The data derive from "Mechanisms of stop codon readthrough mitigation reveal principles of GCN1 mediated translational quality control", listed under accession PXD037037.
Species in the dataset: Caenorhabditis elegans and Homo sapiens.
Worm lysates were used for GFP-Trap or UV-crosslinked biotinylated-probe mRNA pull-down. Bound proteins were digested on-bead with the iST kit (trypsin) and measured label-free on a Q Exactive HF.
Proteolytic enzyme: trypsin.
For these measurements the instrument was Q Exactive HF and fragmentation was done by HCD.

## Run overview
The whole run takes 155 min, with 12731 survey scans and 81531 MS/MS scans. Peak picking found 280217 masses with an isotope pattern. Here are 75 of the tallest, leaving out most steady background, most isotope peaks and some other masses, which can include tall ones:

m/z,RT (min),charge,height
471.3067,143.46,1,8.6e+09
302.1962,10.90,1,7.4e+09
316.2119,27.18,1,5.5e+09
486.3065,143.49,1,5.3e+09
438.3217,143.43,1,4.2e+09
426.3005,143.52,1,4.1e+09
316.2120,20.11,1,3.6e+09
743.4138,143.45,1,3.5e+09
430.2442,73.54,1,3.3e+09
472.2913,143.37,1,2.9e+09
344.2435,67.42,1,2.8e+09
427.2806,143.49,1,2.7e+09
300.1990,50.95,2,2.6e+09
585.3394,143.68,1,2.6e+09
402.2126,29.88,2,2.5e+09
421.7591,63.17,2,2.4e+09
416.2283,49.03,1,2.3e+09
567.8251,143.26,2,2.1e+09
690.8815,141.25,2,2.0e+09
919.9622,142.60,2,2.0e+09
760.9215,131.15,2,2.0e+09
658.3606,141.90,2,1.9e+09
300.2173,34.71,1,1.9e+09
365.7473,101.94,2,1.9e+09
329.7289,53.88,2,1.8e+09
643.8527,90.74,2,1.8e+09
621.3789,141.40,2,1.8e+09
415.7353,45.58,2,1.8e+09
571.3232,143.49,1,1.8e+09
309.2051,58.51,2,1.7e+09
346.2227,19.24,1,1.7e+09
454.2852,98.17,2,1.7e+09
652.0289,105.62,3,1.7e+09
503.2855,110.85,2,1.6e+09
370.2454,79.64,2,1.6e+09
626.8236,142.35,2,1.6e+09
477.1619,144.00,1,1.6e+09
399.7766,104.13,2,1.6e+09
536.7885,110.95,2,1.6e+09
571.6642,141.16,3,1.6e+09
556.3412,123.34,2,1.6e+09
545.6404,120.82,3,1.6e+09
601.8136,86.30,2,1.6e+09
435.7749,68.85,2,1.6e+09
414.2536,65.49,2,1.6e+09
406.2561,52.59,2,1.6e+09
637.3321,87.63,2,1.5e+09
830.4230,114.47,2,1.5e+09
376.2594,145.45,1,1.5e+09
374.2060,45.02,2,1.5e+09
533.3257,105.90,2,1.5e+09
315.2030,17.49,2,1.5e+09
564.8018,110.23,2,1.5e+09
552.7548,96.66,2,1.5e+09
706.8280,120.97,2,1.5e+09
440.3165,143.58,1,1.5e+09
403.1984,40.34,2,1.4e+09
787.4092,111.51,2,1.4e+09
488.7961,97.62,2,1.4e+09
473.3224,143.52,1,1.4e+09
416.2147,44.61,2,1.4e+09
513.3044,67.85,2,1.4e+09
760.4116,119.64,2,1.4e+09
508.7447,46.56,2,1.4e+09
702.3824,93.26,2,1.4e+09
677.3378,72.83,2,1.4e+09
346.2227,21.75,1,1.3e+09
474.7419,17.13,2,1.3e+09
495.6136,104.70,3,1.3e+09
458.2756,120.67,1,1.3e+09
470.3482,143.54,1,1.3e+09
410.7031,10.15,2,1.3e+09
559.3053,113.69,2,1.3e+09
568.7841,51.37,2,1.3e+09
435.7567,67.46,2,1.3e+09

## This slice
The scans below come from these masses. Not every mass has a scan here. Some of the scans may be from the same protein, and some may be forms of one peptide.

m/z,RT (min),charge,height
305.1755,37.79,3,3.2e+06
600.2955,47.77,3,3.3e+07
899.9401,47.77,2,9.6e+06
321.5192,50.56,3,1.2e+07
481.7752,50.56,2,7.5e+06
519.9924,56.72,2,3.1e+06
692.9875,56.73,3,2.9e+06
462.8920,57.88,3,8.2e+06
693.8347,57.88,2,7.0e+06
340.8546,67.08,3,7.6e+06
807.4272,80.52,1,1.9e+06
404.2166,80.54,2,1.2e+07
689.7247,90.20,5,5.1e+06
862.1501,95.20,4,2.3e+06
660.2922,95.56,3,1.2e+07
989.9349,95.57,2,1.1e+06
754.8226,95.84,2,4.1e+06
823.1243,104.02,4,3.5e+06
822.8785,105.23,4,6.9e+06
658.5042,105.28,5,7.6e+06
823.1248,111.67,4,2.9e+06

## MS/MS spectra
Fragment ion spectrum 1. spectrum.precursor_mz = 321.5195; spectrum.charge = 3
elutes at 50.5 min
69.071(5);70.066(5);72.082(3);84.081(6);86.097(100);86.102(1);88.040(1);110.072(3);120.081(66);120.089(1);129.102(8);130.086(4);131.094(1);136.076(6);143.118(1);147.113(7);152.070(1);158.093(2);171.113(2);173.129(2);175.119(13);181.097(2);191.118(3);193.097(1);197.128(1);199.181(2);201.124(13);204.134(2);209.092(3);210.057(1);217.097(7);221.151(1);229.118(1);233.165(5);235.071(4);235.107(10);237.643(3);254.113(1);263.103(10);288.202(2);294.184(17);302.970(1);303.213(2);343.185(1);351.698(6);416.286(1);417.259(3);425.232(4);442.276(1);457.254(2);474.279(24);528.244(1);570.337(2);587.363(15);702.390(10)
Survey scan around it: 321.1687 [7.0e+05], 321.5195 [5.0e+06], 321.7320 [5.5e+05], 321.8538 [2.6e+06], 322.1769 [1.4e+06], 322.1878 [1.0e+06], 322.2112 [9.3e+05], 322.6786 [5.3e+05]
Rank 1: IFDLGNKR
Reliability: 99%
Interpreted peaks: 84.081 -> K-NH3 immonium | 86.097 -> L/I immonium | 88.040 -> D immonium | 120.081 -> F immonium | 143.118 -> int LG-CO | 158.093 -> y1-NH3 | 171.113 -> int LG | 175.119 -> y1 | 201.124 -> int DL-CO | 229.118 -> int DL | 233.165 -> a2 | 235.107 -> int FD-CO | 237.643 -> y4++ | 263.103 -> int FD | 294.184 -> y5++ | 303.213 -> y2 | 343.185 -> y6-NH3++ | 351.698 -> y6++ | 417.259 -> y3 | 425.232 -> y7++ | 457.254 -> y4-NH3 | 474.279 -> y4 | 570.337 -> y5-NH3 | 587.363 -> y5 | 702.390 -> y6

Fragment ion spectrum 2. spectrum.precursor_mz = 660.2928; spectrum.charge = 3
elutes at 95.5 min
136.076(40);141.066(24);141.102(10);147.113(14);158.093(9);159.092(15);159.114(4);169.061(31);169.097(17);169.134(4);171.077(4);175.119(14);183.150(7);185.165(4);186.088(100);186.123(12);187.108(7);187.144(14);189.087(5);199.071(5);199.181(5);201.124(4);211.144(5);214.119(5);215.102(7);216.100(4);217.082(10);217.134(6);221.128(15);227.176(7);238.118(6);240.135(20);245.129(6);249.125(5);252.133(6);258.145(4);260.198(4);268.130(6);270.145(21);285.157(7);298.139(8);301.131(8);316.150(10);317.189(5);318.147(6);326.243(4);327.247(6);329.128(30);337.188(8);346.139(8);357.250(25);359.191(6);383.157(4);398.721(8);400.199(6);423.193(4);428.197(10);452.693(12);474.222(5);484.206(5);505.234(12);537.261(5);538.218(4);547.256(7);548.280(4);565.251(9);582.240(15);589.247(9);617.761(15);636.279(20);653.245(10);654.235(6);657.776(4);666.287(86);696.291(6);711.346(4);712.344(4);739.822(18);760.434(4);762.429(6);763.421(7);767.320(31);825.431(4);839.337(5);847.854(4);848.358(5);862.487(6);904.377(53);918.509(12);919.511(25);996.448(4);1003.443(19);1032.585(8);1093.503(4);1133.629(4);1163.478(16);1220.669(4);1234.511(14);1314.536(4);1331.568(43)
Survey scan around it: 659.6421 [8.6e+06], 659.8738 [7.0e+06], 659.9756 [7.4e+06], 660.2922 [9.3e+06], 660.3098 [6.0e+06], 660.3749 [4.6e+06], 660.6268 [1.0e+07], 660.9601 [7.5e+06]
Rank 1: ANVDTFPAC(cam)VHMMSNER
Reliability: 99%
Interpreted peaks: 141.102 -> int PA-CO | 158.093 -> a2 | 169.061 -> b2-NH3 | 169.097 -> int PA | 175.119 -> y1 | 186.088 -> b2 | 186.123 -> int NV-CO | 187.108 -> int VD-CO | 189.087 -> int DT-CO | 199.071 -> int DT-H2O | 214.119 -> int NV | 215.102 -> int VD | 217.082 -> int DT | 217.134 -> int FP-CO | 221.128 -> int TF-CO | 245.129 -> int FP | 249.125 -> int TF | 268.130 -> b3-NH3 | 285.157 -> b3 | 298.139 -> int VDT-H2O | 316.150 -> int VDT | 329.128 -> int PAC(cam) | 383.157 -> b4-NH3 | 400.199 -> y3-H2O | 428.197 -> int PAC(cam)V | 452.693 -> y7++ | 484.206 -> b5-NH3 | 505.234 -> y4 | 582.240 -> y9++ | 617.761 -> y10++ | 636.279 -> y5 | 657.776 -> y11-NH3++ | 666.287 -> y11++ | 739.822 -> y12++ | 767.320 -> y6 | 839.337 -> y14-NH3++ | 847.854 -> y14++ | 848.358 -> y14++ iso1 | 904.377 -> y7 | 1003.443 -> y8 | 1163.478 -> y9 | 1234.511 -> y10 | 1314.536 -> y11-NH3 | 1331.568 -> y11

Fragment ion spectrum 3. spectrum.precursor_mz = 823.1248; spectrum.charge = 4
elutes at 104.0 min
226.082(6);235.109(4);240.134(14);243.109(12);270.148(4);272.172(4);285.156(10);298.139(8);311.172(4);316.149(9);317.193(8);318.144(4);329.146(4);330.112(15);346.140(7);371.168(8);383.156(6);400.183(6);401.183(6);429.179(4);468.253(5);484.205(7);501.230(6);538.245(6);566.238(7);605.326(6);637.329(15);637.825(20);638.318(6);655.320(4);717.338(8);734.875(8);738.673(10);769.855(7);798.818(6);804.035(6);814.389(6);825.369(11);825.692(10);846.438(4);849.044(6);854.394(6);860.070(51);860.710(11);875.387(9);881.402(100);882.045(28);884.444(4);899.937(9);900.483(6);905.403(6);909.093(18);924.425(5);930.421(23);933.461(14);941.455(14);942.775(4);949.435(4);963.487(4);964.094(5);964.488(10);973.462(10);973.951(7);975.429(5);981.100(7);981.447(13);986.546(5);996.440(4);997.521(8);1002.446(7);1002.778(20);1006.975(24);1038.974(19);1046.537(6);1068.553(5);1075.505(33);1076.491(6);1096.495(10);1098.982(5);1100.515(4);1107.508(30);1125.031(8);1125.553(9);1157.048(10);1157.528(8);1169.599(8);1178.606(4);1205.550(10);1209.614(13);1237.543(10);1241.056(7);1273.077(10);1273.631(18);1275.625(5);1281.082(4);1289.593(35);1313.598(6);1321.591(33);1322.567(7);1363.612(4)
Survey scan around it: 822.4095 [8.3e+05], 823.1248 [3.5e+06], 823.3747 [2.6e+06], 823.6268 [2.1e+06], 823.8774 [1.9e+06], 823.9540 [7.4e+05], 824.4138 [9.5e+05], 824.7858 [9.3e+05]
Rank 1: no confident match

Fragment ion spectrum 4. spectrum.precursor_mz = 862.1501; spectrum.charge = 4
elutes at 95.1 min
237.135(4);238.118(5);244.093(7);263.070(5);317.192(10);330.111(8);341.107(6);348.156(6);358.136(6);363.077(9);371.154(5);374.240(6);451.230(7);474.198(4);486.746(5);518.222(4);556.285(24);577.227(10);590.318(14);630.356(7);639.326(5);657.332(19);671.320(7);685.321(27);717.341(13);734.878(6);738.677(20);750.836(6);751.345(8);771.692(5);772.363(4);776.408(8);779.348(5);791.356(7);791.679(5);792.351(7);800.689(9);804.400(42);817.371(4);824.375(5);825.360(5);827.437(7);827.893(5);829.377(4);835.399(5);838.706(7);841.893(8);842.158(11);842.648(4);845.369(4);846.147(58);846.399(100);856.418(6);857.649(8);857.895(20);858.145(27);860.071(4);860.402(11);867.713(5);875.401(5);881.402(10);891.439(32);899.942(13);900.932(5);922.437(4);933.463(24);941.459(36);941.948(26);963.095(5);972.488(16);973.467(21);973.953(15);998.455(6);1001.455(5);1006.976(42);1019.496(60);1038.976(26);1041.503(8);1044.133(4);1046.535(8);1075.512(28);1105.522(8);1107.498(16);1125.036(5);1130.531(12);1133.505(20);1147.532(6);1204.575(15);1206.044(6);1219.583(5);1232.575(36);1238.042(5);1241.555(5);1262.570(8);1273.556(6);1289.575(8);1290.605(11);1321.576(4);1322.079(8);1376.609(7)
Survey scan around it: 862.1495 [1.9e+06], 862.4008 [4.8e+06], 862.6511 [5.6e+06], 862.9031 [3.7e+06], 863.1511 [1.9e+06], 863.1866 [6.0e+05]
Rank 1: unassigned

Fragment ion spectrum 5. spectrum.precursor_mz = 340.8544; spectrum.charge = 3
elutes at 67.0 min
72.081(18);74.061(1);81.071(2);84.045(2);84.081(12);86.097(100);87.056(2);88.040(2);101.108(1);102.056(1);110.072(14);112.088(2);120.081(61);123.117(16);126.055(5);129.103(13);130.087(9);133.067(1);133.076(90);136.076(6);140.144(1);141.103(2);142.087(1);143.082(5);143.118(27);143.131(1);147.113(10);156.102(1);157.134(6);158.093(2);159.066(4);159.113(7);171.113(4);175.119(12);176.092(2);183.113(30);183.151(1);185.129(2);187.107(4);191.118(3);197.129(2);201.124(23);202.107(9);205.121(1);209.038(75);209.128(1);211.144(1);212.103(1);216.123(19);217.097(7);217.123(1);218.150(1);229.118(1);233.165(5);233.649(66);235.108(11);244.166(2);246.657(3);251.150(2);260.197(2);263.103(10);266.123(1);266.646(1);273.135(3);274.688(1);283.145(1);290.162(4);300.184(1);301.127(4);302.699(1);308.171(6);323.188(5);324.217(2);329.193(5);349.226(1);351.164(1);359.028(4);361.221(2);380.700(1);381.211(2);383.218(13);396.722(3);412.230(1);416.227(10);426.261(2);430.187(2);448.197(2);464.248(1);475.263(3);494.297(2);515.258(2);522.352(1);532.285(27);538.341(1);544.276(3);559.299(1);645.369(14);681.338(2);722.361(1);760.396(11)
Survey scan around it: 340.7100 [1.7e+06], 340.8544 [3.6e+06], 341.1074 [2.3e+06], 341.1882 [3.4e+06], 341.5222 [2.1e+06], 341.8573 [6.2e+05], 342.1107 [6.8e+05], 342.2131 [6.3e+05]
Compared with scan 1, this peptide measures about 58.00 Da heavier. The peaks in common include scan 1's y1. Moved by the same mass, divided by the ion's charge: that scan's y2 to 361.221, y3 to 475.263, y4 to 532.285, y4++ to 266.646, y5 to 645.369.
Rank 1: IFDLGNK(cm)R
Reliability: 75%
Interpreted peaks: 86.097 -> L/I immonium | 87.056 -> N immonium | 88.040 -> D immonium | 112.088 -> R-NH3 immonium | 120.081 -> F immonium | 158.093 -> y1-NH3 | 175.119 -> y1 | 233.165 -> a2 | 266.646 -> y4++ | 323.188 -> y5++ | 361.221 -> y2 | 380.700 -> y6++ | 475.263 -> y3 | 515.258 -> y4-NH3 | 532.285 -> y4 | 645.369 -> y5 | 760.396 -> y6

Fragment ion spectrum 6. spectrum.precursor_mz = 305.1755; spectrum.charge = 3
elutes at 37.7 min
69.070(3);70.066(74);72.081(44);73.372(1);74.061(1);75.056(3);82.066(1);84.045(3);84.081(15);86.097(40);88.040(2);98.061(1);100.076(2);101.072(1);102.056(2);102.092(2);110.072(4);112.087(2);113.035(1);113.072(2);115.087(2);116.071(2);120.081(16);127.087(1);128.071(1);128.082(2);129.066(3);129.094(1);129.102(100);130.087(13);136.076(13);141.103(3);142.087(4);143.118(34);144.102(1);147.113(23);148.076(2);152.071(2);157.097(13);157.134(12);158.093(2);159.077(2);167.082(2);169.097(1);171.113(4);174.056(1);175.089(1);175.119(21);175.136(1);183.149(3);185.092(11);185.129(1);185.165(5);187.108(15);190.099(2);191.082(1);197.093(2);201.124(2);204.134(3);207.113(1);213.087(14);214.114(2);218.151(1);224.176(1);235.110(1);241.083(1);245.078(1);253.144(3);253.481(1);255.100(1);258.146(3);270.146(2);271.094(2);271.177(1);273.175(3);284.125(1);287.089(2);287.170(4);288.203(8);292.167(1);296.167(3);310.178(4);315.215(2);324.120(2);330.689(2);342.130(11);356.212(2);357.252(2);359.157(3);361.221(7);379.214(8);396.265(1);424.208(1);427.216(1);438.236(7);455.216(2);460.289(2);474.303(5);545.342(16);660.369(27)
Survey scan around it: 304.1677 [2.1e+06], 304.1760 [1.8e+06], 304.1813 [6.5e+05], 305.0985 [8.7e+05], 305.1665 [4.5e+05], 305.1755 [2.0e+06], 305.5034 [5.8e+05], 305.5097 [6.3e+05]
Rank 1: GVPDAK(cm)IR
Reliability: 75%
Interpreted peaks: 70.066 -> P immonium | 72.081 -> V immonium | 86.097 -> L/I immonium | 88.040 -> D immonium | 112.087 -> R-NH3 immonium | 129.102 -> a2 | 157.097 -> b2 | 158.093 -> y1-NH3 | 175.119 -> y1 | 185.092 -> int PD-CO | 213.087 -> int PD | 253.144 -> y6+++ | 258.146 -> int AK(cm) | 271.177 -> y2-NH3 | 273.175 -> y4++ | 284.125 -> int PDA | 288.203 -> y2 | 330.689 -> y5++ | 379.214 -> y6++ | 474.303 -> y3 | 545.342 -> y4 | 660.369 -> y5

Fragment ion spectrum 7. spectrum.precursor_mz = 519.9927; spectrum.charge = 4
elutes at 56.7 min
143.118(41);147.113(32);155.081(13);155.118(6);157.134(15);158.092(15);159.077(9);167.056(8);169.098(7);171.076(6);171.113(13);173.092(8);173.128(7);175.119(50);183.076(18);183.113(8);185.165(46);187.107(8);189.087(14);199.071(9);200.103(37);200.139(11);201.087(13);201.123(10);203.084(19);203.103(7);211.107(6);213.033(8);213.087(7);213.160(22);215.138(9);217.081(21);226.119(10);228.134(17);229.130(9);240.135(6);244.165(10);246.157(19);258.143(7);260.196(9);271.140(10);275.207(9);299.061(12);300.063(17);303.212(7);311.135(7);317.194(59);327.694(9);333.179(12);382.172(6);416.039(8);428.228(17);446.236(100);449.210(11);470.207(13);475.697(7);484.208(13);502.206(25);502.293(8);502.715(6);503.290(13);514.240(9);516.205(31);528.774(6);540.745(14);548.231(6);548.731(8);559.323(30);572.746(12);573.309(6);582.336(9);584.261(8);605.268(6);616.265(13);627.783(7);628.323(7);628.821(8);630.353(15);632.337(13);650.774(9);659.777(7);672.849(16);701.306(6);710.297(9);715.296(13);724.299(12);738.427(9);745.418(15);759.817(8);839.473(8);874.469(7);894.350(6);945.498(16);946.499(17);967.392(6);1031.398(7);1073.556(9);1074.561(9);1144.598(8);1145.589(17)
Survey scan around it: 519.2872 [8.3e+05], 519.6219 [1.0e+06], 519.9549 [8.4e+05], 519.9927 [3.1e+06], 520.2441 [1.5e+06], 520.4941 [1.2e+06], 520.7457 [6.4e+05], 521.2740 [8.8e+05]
Rank 1: MM(ox)SNEREHLSSEALEAAR
Reliability: 50%
Could also be: M(ox)MSNEREHLSSEALEAAR (45%)
Localization is not certain.
Interpreted peaks (top candidate): 158.092 -> y1-NH3 | 175.119 -> y1 | 229.130 -> y2-NH3 | 246.157 -> y2 | 317.194 -> y3 | 382.172 -> b9+++ | 428.228 -> y4-H2O | 446.236 -> y4 | 516.205 -> b8++ | 559.323 -> y5 | 572.746 -> b9++ | 616.265 -> b10++ | 630.353 -> y6 | 650.774 -> b11-H2O++ | 659.777 -> b11++ | 701.306 -> b6-CH4SO | 715.296 -> b12-H2O++ | 724.299 -> b12++ | 759.817 -> b13++ | 894.350 -> b7 | 1031.398 -> b8

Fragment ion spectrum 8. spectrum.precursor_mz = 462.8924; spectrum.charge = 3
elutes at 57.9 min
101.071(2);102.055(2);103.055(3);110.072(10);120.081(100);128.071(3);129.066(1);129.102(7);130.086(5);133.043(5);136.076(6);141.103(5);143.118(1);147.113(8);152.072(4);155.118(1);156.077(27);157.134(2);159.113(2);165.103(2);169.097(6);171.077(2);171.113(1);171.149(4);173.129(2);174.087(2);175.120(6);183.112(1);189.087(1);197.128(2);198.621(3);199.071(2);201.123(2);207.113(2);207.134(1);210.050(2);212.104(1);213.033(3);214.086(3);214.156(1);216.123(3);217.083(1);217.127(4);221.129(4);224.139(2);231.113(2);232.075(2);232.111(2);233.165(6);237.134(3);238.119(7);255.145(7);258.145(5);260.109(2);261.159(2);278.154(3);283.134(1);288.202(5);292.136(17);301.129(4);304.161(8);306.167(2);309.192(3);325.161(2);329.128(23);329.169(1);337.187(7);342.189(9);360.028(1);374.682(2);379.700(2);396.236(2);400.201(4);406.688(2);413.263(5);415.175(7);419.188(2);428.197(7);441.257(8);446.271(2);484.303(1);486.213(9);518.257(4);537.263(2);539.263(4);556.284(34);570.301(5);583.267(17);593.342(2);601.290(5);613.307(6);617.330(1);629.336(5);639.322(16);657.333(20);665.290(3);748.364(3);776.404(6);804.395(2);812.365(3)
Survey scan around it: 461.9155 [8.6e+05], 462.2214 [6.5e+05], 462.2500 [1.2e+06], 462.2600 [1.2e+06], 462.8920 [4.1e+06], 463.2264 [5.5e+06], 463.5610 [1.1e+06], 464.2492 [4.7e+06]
Rank 1: RANVDTFPAC(cam)VH
Reliability: 99%
Interpreted peaks: 110.072 -> H immonium | 120.081 -> F immonium | 133.043 -> C(cam) immonium | 141.103 -> int PA-CO | 156.077 -> y1 | 169.097 -> int PA | 189.087 -> int DT-CO | 199.071 -> int DT-H2O | 217.083 -> int DT | 221.129 -> b4++ | 232.075 -> int AC(cam) | 237.134 -> y2-H2O | 255.145 -> y2 | 292.136 -> y5++ | 325.161 -> b3-NH3 | 329.128 -> int PAC(cam) | 329.169 -> b6++ | 342.189 -> b3 | 413.263 -> a4 | 415.175 -> y3 | 428.197 -> int PAC(cam)V | 441.257 -> b4 | 486.213 -> y4 | 539.263 -> b5-NH3 | 556.284 -> b5 | 583.267 -> y5 | 629.336 -> a6 | 639.322 -> b6-H2O | 657.333 -> b6 | 776.404 -> a7 | 804.395 -> b7

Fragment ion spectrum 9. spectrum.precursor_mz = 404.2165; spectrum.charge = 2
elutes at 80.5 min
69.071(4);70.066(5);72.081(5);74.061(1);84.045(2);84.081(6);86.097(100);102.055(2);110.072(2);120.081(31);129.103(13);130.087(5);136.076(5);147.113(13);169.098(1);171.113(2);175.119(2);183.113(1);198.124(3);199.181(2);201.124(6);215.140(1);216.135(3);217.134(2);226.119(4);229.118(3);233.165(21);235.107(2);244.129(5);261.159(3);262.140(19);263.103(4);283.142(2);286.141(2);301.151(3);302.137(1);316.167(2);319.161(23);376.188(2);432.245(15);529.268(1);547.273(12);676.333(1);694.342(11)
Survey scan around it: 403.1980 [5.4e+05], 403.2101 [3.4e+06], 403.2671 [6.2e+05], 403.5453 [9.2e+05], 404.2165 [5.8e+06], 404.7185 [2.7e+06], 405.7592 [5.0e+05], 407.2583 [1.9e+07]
Relative to scan 1, the neutral mass is about 155.12 Da lighter. Shifted by that mass: scan 1's y3 to 262.140 (y2 here), y4 to 319.161 (y3 here), y5 to 432.245 (y4 here), y6 to 547.273 (y5 here).
Rank 1: IFDLGN(deam)K
Reliability: 99%
Interpreted peaks: 84.081 -> K-NH3 immonium | 86.097 -> L/I immonium | 120.081 -> F immonium | 129.103 -> y1-H2O | 130.087 -> y1-NH3 | 147.113 -> y1 | 171.113 -> int LG | 201.124 -> int DL-CO | 229.118 -> int DL | 233.165 -> a2 | 235.107 -> int FD-CO | 244.129 -> y2-H2O | 261.159 -> b2 | 262.140 -> y2 | 263.103 -> int FD | 286.141 -> int DLG | 301.151 -> y3-H2O | 302.137 -> y3-NH3 | 319.161 -> y3 | 376.188 -> b3 | 432.245 -> y4 | 547.273 -> y5 | 676.333 -> y6-H2O | 694.342 -> y6

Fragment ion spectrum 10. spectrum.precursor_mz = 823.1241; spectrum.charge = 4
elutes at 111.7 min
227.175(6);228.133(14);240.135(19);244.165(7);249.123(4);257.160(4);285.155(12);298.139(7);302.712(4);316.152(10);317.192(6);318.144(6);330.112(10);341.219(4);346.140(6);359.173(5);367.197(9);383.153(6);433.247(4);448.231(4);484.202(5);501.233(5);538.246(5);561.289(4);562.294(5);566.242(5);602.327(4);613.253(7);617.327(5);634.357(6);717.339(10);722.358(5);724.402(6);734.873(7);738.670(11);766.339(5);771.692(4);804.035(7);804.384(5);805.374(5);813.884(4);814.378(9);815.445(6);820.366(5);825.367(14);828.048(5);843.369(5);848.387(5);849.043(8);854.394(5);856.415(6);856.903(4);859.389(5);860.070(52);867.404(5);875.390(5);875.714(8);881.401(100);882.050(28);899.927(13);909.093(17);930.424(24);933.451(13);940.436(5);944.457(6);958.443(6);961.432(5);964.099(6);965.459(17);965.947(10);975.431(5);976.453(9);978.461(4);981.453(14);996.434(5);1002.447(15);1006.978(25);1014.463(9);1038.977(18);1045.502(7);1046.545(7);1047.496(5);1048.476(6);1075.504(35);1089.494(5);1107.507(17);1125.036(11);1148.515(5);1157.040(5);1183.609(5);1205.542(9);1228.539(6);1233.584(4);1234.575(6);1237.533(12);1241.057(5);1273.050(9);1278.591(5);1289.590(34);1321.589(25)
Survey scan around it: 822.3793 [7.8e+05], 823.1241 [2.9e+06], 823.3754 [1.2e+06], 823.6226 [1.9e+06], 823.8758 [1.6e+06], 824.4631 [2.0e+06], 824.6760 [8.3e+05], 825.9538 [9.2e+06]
Rank 1: no peptide assigned

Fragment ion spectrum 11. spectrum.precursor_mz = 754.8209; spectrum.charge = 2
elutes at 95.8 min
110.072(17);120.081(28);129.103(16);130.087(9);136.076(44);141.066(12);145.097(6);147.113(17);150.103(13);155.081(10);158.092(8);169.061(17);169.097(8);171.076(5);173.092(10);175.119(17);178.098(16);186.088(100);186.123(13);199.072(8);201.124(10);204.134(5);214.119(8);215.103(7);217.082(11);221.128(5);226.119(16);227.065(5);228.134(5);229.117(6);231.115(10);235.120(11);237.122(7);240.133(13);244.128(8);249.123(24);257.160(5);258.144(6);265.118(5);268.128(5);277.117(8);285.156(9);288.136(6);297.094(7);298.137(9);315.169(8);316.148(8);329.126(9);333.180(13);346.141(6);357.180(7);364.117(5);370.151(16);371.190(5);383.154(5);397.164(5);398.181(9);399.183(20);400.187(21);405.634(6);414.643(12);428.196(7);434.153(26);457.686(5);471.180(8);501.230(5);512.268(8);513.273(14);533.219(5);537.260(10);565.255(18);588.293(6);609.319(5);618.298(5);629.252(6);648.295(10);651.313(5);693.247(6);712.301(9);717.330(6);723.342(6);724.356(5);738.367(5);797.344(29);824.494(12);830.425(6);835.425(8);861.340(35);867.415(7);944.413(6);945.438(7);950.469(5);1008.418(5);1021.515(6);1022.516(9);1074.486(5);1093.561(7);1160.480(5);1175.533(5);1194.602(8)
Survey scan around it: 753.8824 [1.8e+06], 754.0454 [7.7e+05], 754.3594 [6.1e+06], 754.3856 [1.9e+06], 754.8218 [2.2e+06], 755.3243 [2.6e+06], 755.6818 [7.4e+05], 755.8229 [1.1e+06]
Compared with scan 2, this peptide measures about 470.23 Da lighter. Shared peaks include scan 2's b2 and b3. Shifted by that mass: that scan's y6 to 297.094 (y2 here), y7 to 434.153 (y3 here), y8 to 533.219 (y4 here), y9 to 693.247 (y5 here), y11 to 861.340 (y7 here).
Rank 1: ANVDTFPAC(cam)VHM(ox)M
Reliability: 75%
Could also be: ANVDTFPAC(cam)VHMM(ox) (25%)
Localization is not certain.
Interpreted peaks (top candidate): 110.072 -> H immonium | 120.081 -> F immonium | 158.092 -> a2 | 169.061 -> b2-NH3 | 186.088 -> b2 | 257.160 -> a3 | 268.128 -> b3-NH3 | 285.156 -> b3 | 297.094 -> y2 | 298.137 -> int VDT-H2O | 316.148 -> int VDT | 329.126 -> int PAC(cam) | 370.151 -> y3-CH4SO | 383.154 -> b4-NH3 | 397.164 -> int C(cam)VH | 400.187 -> b4 | 428.196 -> int PAC(cam)V | 434.153 -> y3 | 501.230 -> b5 | 533.219 -> y4 | 565.255 -> int PAC(cam)VH | 629.252 -> y5-CH4SO | 648.295 -> b6 | 693.247 -> y5 | 797.344 -> y7-CH4SO | 861.340 -> y7 | 944.413 -> y8-CH4SO | 1008.418 -> y8 | 1160.480 -> y10-CH4SO

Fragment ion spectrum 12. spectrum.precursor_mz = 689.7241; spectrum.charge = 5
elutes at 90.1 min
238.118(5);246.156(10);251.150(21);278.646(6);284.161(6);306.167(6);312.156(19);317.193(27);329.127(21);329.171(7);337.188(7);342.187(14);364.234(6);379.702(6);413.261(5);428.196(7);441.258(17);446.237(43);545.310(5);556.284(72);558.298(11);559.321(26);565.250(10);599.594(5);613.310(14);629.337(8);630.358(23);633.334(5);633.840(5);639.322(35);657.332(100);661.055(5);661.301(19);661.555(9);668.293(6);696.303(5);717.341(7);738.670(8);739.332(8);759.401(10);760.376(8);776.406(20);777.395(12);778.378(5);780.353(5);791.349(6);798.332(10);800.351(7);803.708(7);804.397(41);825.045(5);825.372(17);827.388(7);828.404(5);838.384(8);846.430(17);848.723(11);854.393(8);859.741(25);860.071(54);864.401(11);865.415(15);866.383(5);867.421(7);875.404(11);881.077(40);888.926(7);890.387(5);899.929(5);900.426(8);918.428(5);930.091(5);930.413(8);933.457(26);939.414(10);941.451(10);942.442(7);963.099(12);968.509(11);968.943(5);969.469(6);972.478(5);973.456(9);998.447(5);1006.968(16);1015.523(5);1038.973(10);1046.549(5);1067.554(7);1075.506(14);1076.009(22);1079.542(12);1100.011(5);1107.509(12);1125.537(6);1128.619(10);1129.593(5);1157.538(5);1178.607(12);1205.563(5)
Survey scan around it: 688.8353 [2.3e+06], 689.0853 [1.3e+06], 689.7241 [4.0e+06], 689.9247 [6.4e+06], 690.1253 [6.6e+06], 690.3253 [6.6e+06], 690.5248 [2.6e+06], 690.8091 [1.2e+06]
Relative to scan 8, the neutral mass is about 2057.93 Da heavier. Shared peaks include scan 8's b3, b4, b5, b6, b6++ and b7.
Rank 1: RANVDTFPAC(cam)VHMM(ox)SNEREHLSSEALEAAR
Reliability: 85%
Could also be: RANVDTFPAC(cam)VHM(ox)MSNEREHLSSEALEAAR (15%)
Localization is not certain.
Interpreted peaks (top candidate): 246.156 -> y2 | 251.150 -> int HL | 278.646 -> b5++ | 317.193 -> y3 | 329.127 -> int PAC(cam) | 329.171 -> b6++ | 342.187 -> b3 | 413.261 -> a4 | 428.196 -> int PAC(cam)V | 441.258 -> b4 | 446.237 -> y4 | 556.284 -> b5 | 559.321 -> y5 | 629.337 -> a6 | 630.358 -> y6 | 639.322 -> b6-H2O | 657.332 -> b6 | 738.670 -> y19+++ | 759.401 -> y7 | 776.406 -> a7 | 800.351 -> b20+++ | 804.397 -> b7 | 825.045 -> y21+++ | 846.430 -> y8 | 848.723 -> y22+++ | 881.077 -> y23+++ | 899.929 -> y16++ | 900.426 -> y16++ iso1 | 930.091 -> y24+++ | 933.457 -> y9 | 941.451 -> y17-CH4SO++ | 972.478 -> b9 | 973.456 -> y17++ | 1038.973 -> y18++ | 1046.549 -> y10 | 1075.506 -> y19-CH4SO++ | 1076.009 -> y19-CH4SO++ iso1 | 1107.509 -> y19++

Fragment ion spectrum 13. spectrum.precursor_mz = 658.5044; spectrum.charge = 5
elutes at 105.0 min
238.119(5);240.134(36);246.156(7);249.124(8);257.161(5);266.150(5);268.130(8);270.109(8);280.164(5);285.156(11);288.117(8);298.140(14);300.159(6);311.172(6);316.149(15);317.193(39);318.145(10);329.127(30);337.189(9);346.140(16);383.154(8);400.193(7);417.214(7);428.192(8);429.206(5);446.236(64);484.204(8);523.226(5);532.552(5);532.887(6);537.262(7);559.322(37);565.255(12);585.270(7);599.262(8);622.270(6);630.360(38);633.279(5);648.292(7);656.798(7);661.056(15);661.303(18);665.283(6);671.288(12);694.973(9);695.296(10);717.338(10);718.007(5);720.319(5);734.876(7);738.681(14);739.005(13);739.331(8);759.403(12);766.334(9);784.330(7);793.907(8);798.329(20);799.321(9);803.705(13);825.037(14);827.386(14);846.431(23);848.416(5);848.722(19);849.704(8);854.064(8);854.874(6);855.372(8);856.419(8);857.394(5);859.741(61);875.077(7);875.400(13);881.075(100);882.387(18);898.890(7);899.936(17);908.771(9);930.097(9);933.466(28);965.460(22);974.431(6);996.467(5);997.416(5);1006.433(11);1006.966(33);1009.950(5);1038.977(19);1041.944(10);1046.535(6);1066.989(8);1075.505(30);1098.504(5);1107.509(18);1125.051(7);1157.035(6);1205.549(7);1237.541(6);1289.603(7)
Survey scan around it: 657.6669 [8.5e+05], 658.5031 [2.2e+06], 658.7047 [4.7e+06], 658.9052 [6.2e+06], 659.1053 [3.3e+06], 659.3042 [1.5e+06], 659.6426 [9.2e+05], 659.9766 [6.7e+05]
Relative to scan 12, the neutral mass is about 156.10 Da lighter. The peaks in common include that scan's y16++, y18++, y19++, y19+++, y21+++, y22+++, y23+++ and y24+++. Moved by the same mass: that scan's b4 to 285.156 (b3 here), b7 to 648.292 (b6 here).
Rank 1: ANVDTFPAC(cam)VHM(ox)MSNEREHLSSEALEAAR
Reliability: 90%
Could also be: ANVDTFPAC(cam)VHMM(ox)SNEREHLSSEALEAAR (5%)
Localization is not certain.
Interpreted peaks (top candidate): 246.156 -> y2 | 249.124 -> int TF | 257.161 -> a3 | 268.130 -> b3-NH3 | 270.109 -> int SEA-H2O | 280.164 -> y5++ | 285.156 -> b3 | 288.117 -> int SEA | 298.140 -> int VDT-H2O | 316.149 -> int VDT | 317.193 -> y3 | 329.127 -> int PAC(cam) | 383.154 -> b4-NH3 | 400.193 -> int NER | 417.214 -> int TFPA | 429.206 -> y4-NH3 | 446.236 -> y4 | 484.204 -> b5-NH3 | 559.322 -> y5 | 565.255 -> int PAC(cam)VH | 630.360 -> y6 | 648.292 -> b6 | 671.288 -> b12-H2O++ | 734.876 -> y13++ | 738.681 -> y19+++ | 759.403 -> y7 | 825.037 -> y21+++ | 846.431 -> y8 | 848.722 -> y22+++ | 856.419 -> y15++ | 881.075 -> y23+++ | 899.936 -> y16++ | 930.097 -> y24+++ | 933.466 -> y9 | 965.460 -> y17++ | 1038.977 -> y18++ | 1046.535 -> y10 | 1075.505 -> b10 | 1098.504 -> y19-H2O++ | 1107.509 -> y19++ | 1157.035 -> y20++

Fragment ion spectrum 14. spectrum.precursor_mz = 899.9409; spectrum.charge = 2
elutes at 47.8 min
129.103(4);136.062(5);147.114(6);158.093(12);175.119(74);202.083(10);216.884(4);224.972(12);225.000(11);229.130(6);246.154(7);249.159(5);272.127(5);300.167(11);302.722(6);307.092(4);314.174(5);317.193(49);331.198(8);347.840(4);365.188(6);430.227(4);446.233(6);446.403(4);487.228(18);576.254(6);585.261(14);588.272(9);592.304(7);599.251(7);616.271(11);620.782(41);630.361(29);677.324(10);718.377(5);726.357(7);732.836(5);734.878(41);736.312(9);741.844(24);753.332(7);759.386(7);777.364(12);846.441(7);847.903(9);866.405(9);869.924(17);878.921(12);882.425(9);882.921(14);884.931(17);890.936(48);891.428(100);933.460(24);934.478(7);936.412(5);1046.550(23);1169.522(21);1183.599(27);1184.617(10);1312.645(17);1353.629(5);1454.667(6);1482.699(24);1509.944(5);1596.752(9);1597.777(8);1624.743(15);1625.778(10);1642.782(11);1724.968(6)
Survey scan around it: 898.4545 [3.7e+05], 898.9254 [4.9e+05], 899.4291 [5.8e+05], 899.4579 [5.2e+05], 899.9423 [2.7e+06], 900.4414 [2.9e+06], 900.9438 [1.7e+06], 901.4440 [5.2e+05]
Relative to scan 13, the neutral mass is about 1489.62 Da lighter. Shared peaks include that scan's y3, y4, y6, y7, y8, y9, y10 and y13++.
Rank 1: SNEREHLSSEALEAAR
Reliability: 99%
Interpreted peaks: 158.093 -> y1-NH3 | 175.119 -> y1 | 202.083 -> b2 | 229.130 -> y2-NH3 | 246.154 -> y2 | 300.167 -> y3-NH3 | 317.193 -> y3 | 446.233 -> y4 | 487.228 -> b4 | 576.254 -> b10-H2O++ | 585.261 -> b10++ | 588.272 -> a5 | 592.304 -> y11++ | 599.251 -> b5-NH3 | 616.271 -> b5 | 620.782 -> b11++ | 630.361 -> y6 | 677.324 -> b12++ | 726.357 -> y13-NH3++ | 732.836 -> b13-H2O++ | 734.878 -> y13++ | 736.312 -> b6-NH3 | 741.844 -> b13++ | 753.332 -> b6 | 759.386 -> y7 | 777.364 -> b14++ | 846.441 -> y8 | 847.903 -> y15-NH3++ | 866.405 -> b7 | 890.936 -> prec-H2O++ | 891.428 -> prec-NH3++ | 933.460 -> y9 | 936.412 -> b8-NH3 | 1046.550 -> y10 | 1169.522 -> b10 | 1183.599 -> y11 | 1312.645 -> y12 | 1353.629 -> b12 | 1482.699 -> b13 | 1596.752 -> a15 | 1597.777 -> y14 | 1624.743 -> b15

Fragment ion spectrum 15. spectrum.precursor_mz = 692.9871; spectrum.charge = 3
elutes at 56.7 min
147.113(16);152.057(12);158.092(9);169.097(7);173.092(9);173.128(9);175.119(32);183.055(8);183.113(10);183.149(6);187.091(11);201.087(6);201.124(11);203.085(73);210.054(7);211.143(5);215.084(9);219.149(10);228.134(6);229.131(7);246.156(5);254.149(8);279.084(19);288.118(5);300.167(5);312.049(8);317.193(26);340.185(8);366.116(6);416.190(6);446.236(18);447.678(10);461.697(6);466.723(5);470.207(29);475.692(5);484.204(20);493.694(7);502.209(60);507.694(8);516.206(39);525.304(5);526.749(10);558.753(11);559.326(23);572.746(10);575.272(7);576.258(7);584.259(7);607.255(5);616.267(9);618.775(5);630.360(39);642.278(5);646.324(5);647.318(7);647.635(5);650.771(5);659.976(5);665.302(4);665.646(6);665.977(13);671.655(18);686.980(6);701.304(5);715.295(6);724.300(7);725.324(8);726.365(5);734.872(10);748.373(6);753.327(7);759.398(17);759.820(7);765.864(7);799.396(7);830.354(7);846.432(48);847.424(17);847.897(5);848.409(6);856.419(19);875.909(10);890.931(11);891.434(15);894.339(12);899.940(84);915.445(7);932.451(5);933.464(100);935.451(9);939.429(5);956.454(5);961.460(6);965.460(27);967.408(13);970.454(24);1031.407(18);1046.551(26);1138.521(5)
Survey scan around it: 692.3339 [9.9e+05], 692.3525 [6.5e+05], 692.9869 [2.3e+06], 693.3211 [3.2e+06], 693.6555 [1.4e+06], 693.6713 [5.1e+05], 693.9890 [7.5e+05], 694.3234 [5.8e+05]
Against scan 13, this peptide measures about 1211.55 Da lighter. The peaks in common include that scan's y7, y8, y9, y10, y13++, y15++, y16++ and y17++.
Rank 1: M(ox)MSNEREHLSSEALEAAR
Reliability: 90%
Could also be: MM(ox)SNEREHLSSEALEAAR (5%)
Localization is not certain.
Interpreted peaks (top candidate): 158.092 -> y1-NH3 | 173.092 -> int EA-CO | 173.128 -> int LS-CO | 175.119 -> y1 | 183.113 -> int LS-H2O | 201.087 -> int EA | 201.124 -> int LS | 215.084 -> b2-CH4SO | 229.131 -> y2-NH3 | 246.156 -> y2 | 279.084 -> b2 | 288.118 -> int SEA | 300.167 -> y3-NH3 | 317.193 -> y3 | 366.116 -> b3 | 446.236 -> y4 | 447.678 -> b7++ | 507.694 -> b8-NH3++ | 516.206 -> b8++ | 559.326 -> y5 | 572.746 -> b9++ | 607.255 -> b10-H2O++ | 616.267 -> b10++ | 630.360 -> y6 | 650.771 -> b11-H2O++ | 671.655 -> prec-CH4SO+++ | 686.980 -> prec-H2O+++ | 701.304 -> b6-CH4SO | 715.295 -> b12-H2O++ | 724.300 -> b12++ | 726.365 -> y13-NH3++ | 734.872 -> y13++ | 759.398 -> y7 | 759.820 -> b13++ | 799.396 -> y14++ | 846.432 -> y8 | 847.424 -> y15-H2O++ | 847.897 -> y15-NH3++ | 856.419 -> y15++ | 890.931 -> y16-H2O++ | 891.434 -> y16-NH3++ | 894.339 -> b7 | 899.940 -> y16++ | 915.445 -> y9-H2O | 933.464 -> y9 | 956.454 -> y17-H2O++ | 965.460 -> y17++ | 967.408 -> b8-CH4SO | 1031.407 -> b8 | 1046.551 -> y10

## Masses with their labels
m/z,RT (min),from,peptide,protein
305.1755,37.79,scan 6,GVPDAK(cm)IR (uncertain),"rpl-10L (or a close relative), if the peptide is right"
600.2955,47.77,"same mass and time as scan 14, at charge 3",SNEREHLSSEALEAAR,rpl-10L
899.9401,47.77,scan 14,SNEREHLSSEALEAAR,rpl-10L
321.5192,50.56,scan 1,IFDLGNKR,rpl-10L
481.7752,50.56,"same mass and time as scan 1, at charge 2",IFDLGNKR,rpl-10L
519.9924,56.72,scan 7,MM(ox)SNEREHLSSEALEAAR (site uncertain),rpl-10L
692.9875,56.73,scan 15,M(ox)MSNEREHLSSEALEAAR (site uncertain),rpl-10L
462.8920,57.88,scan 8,RANVDTFPAC(cam)VH,rpl-10L
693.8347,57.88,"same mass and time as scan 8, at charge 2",RANVDTFPAC(cam)VH,rpl-10L
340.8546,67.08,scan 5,IFDLGNK(cm)R (uncertain),"rpl-10L, if the peptide is right"
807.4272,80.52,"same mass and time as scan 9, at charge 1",IFDLGN(deam)K,rpl-10L
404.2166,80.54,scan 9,IFDLGN(deam)K,rpl-10L
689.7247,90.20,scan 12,RANVDTFPAC(cam)VHMM(ox)SNEREHLSSEALEAAR (site uncertain),rpl-10L
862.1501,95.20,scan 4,not assigned,-
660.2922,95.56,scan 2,ANVDTFPAC(cam)VHMMSNER,rpl-10L
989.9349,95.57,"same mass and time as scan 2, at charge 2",ANVDTFPAC(cam)VHMMSNER,rpl-10L
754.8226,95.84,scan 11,ANVDTFPAC(cam)VHM(ox)M (site uncertain),rpl-10L
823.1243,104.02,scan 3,not assigned,-
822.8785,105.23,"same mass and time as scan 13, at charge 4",ANVDTFPAC(cam)VHM(ox)MSNEREHLSSEALEAAR (site uncertain),rpl-10L
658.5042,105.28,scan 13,ANVDTFPAC(cam)VHM(ox)MSNEREHLSSEALEAAR (site uncertain),rpl-10L
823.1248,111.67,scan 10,not assigned,-

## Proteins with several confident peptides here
- Scans 1, 2, 7, 8, 9, 11, 12, 13, 14 and 15: 9 peptides of Large ribosomal subunit protein uL16 (rpl-10L, Q09533). These scans cover residues 33-69 of its 214 residues. Scans 5 and 6 may belong here too.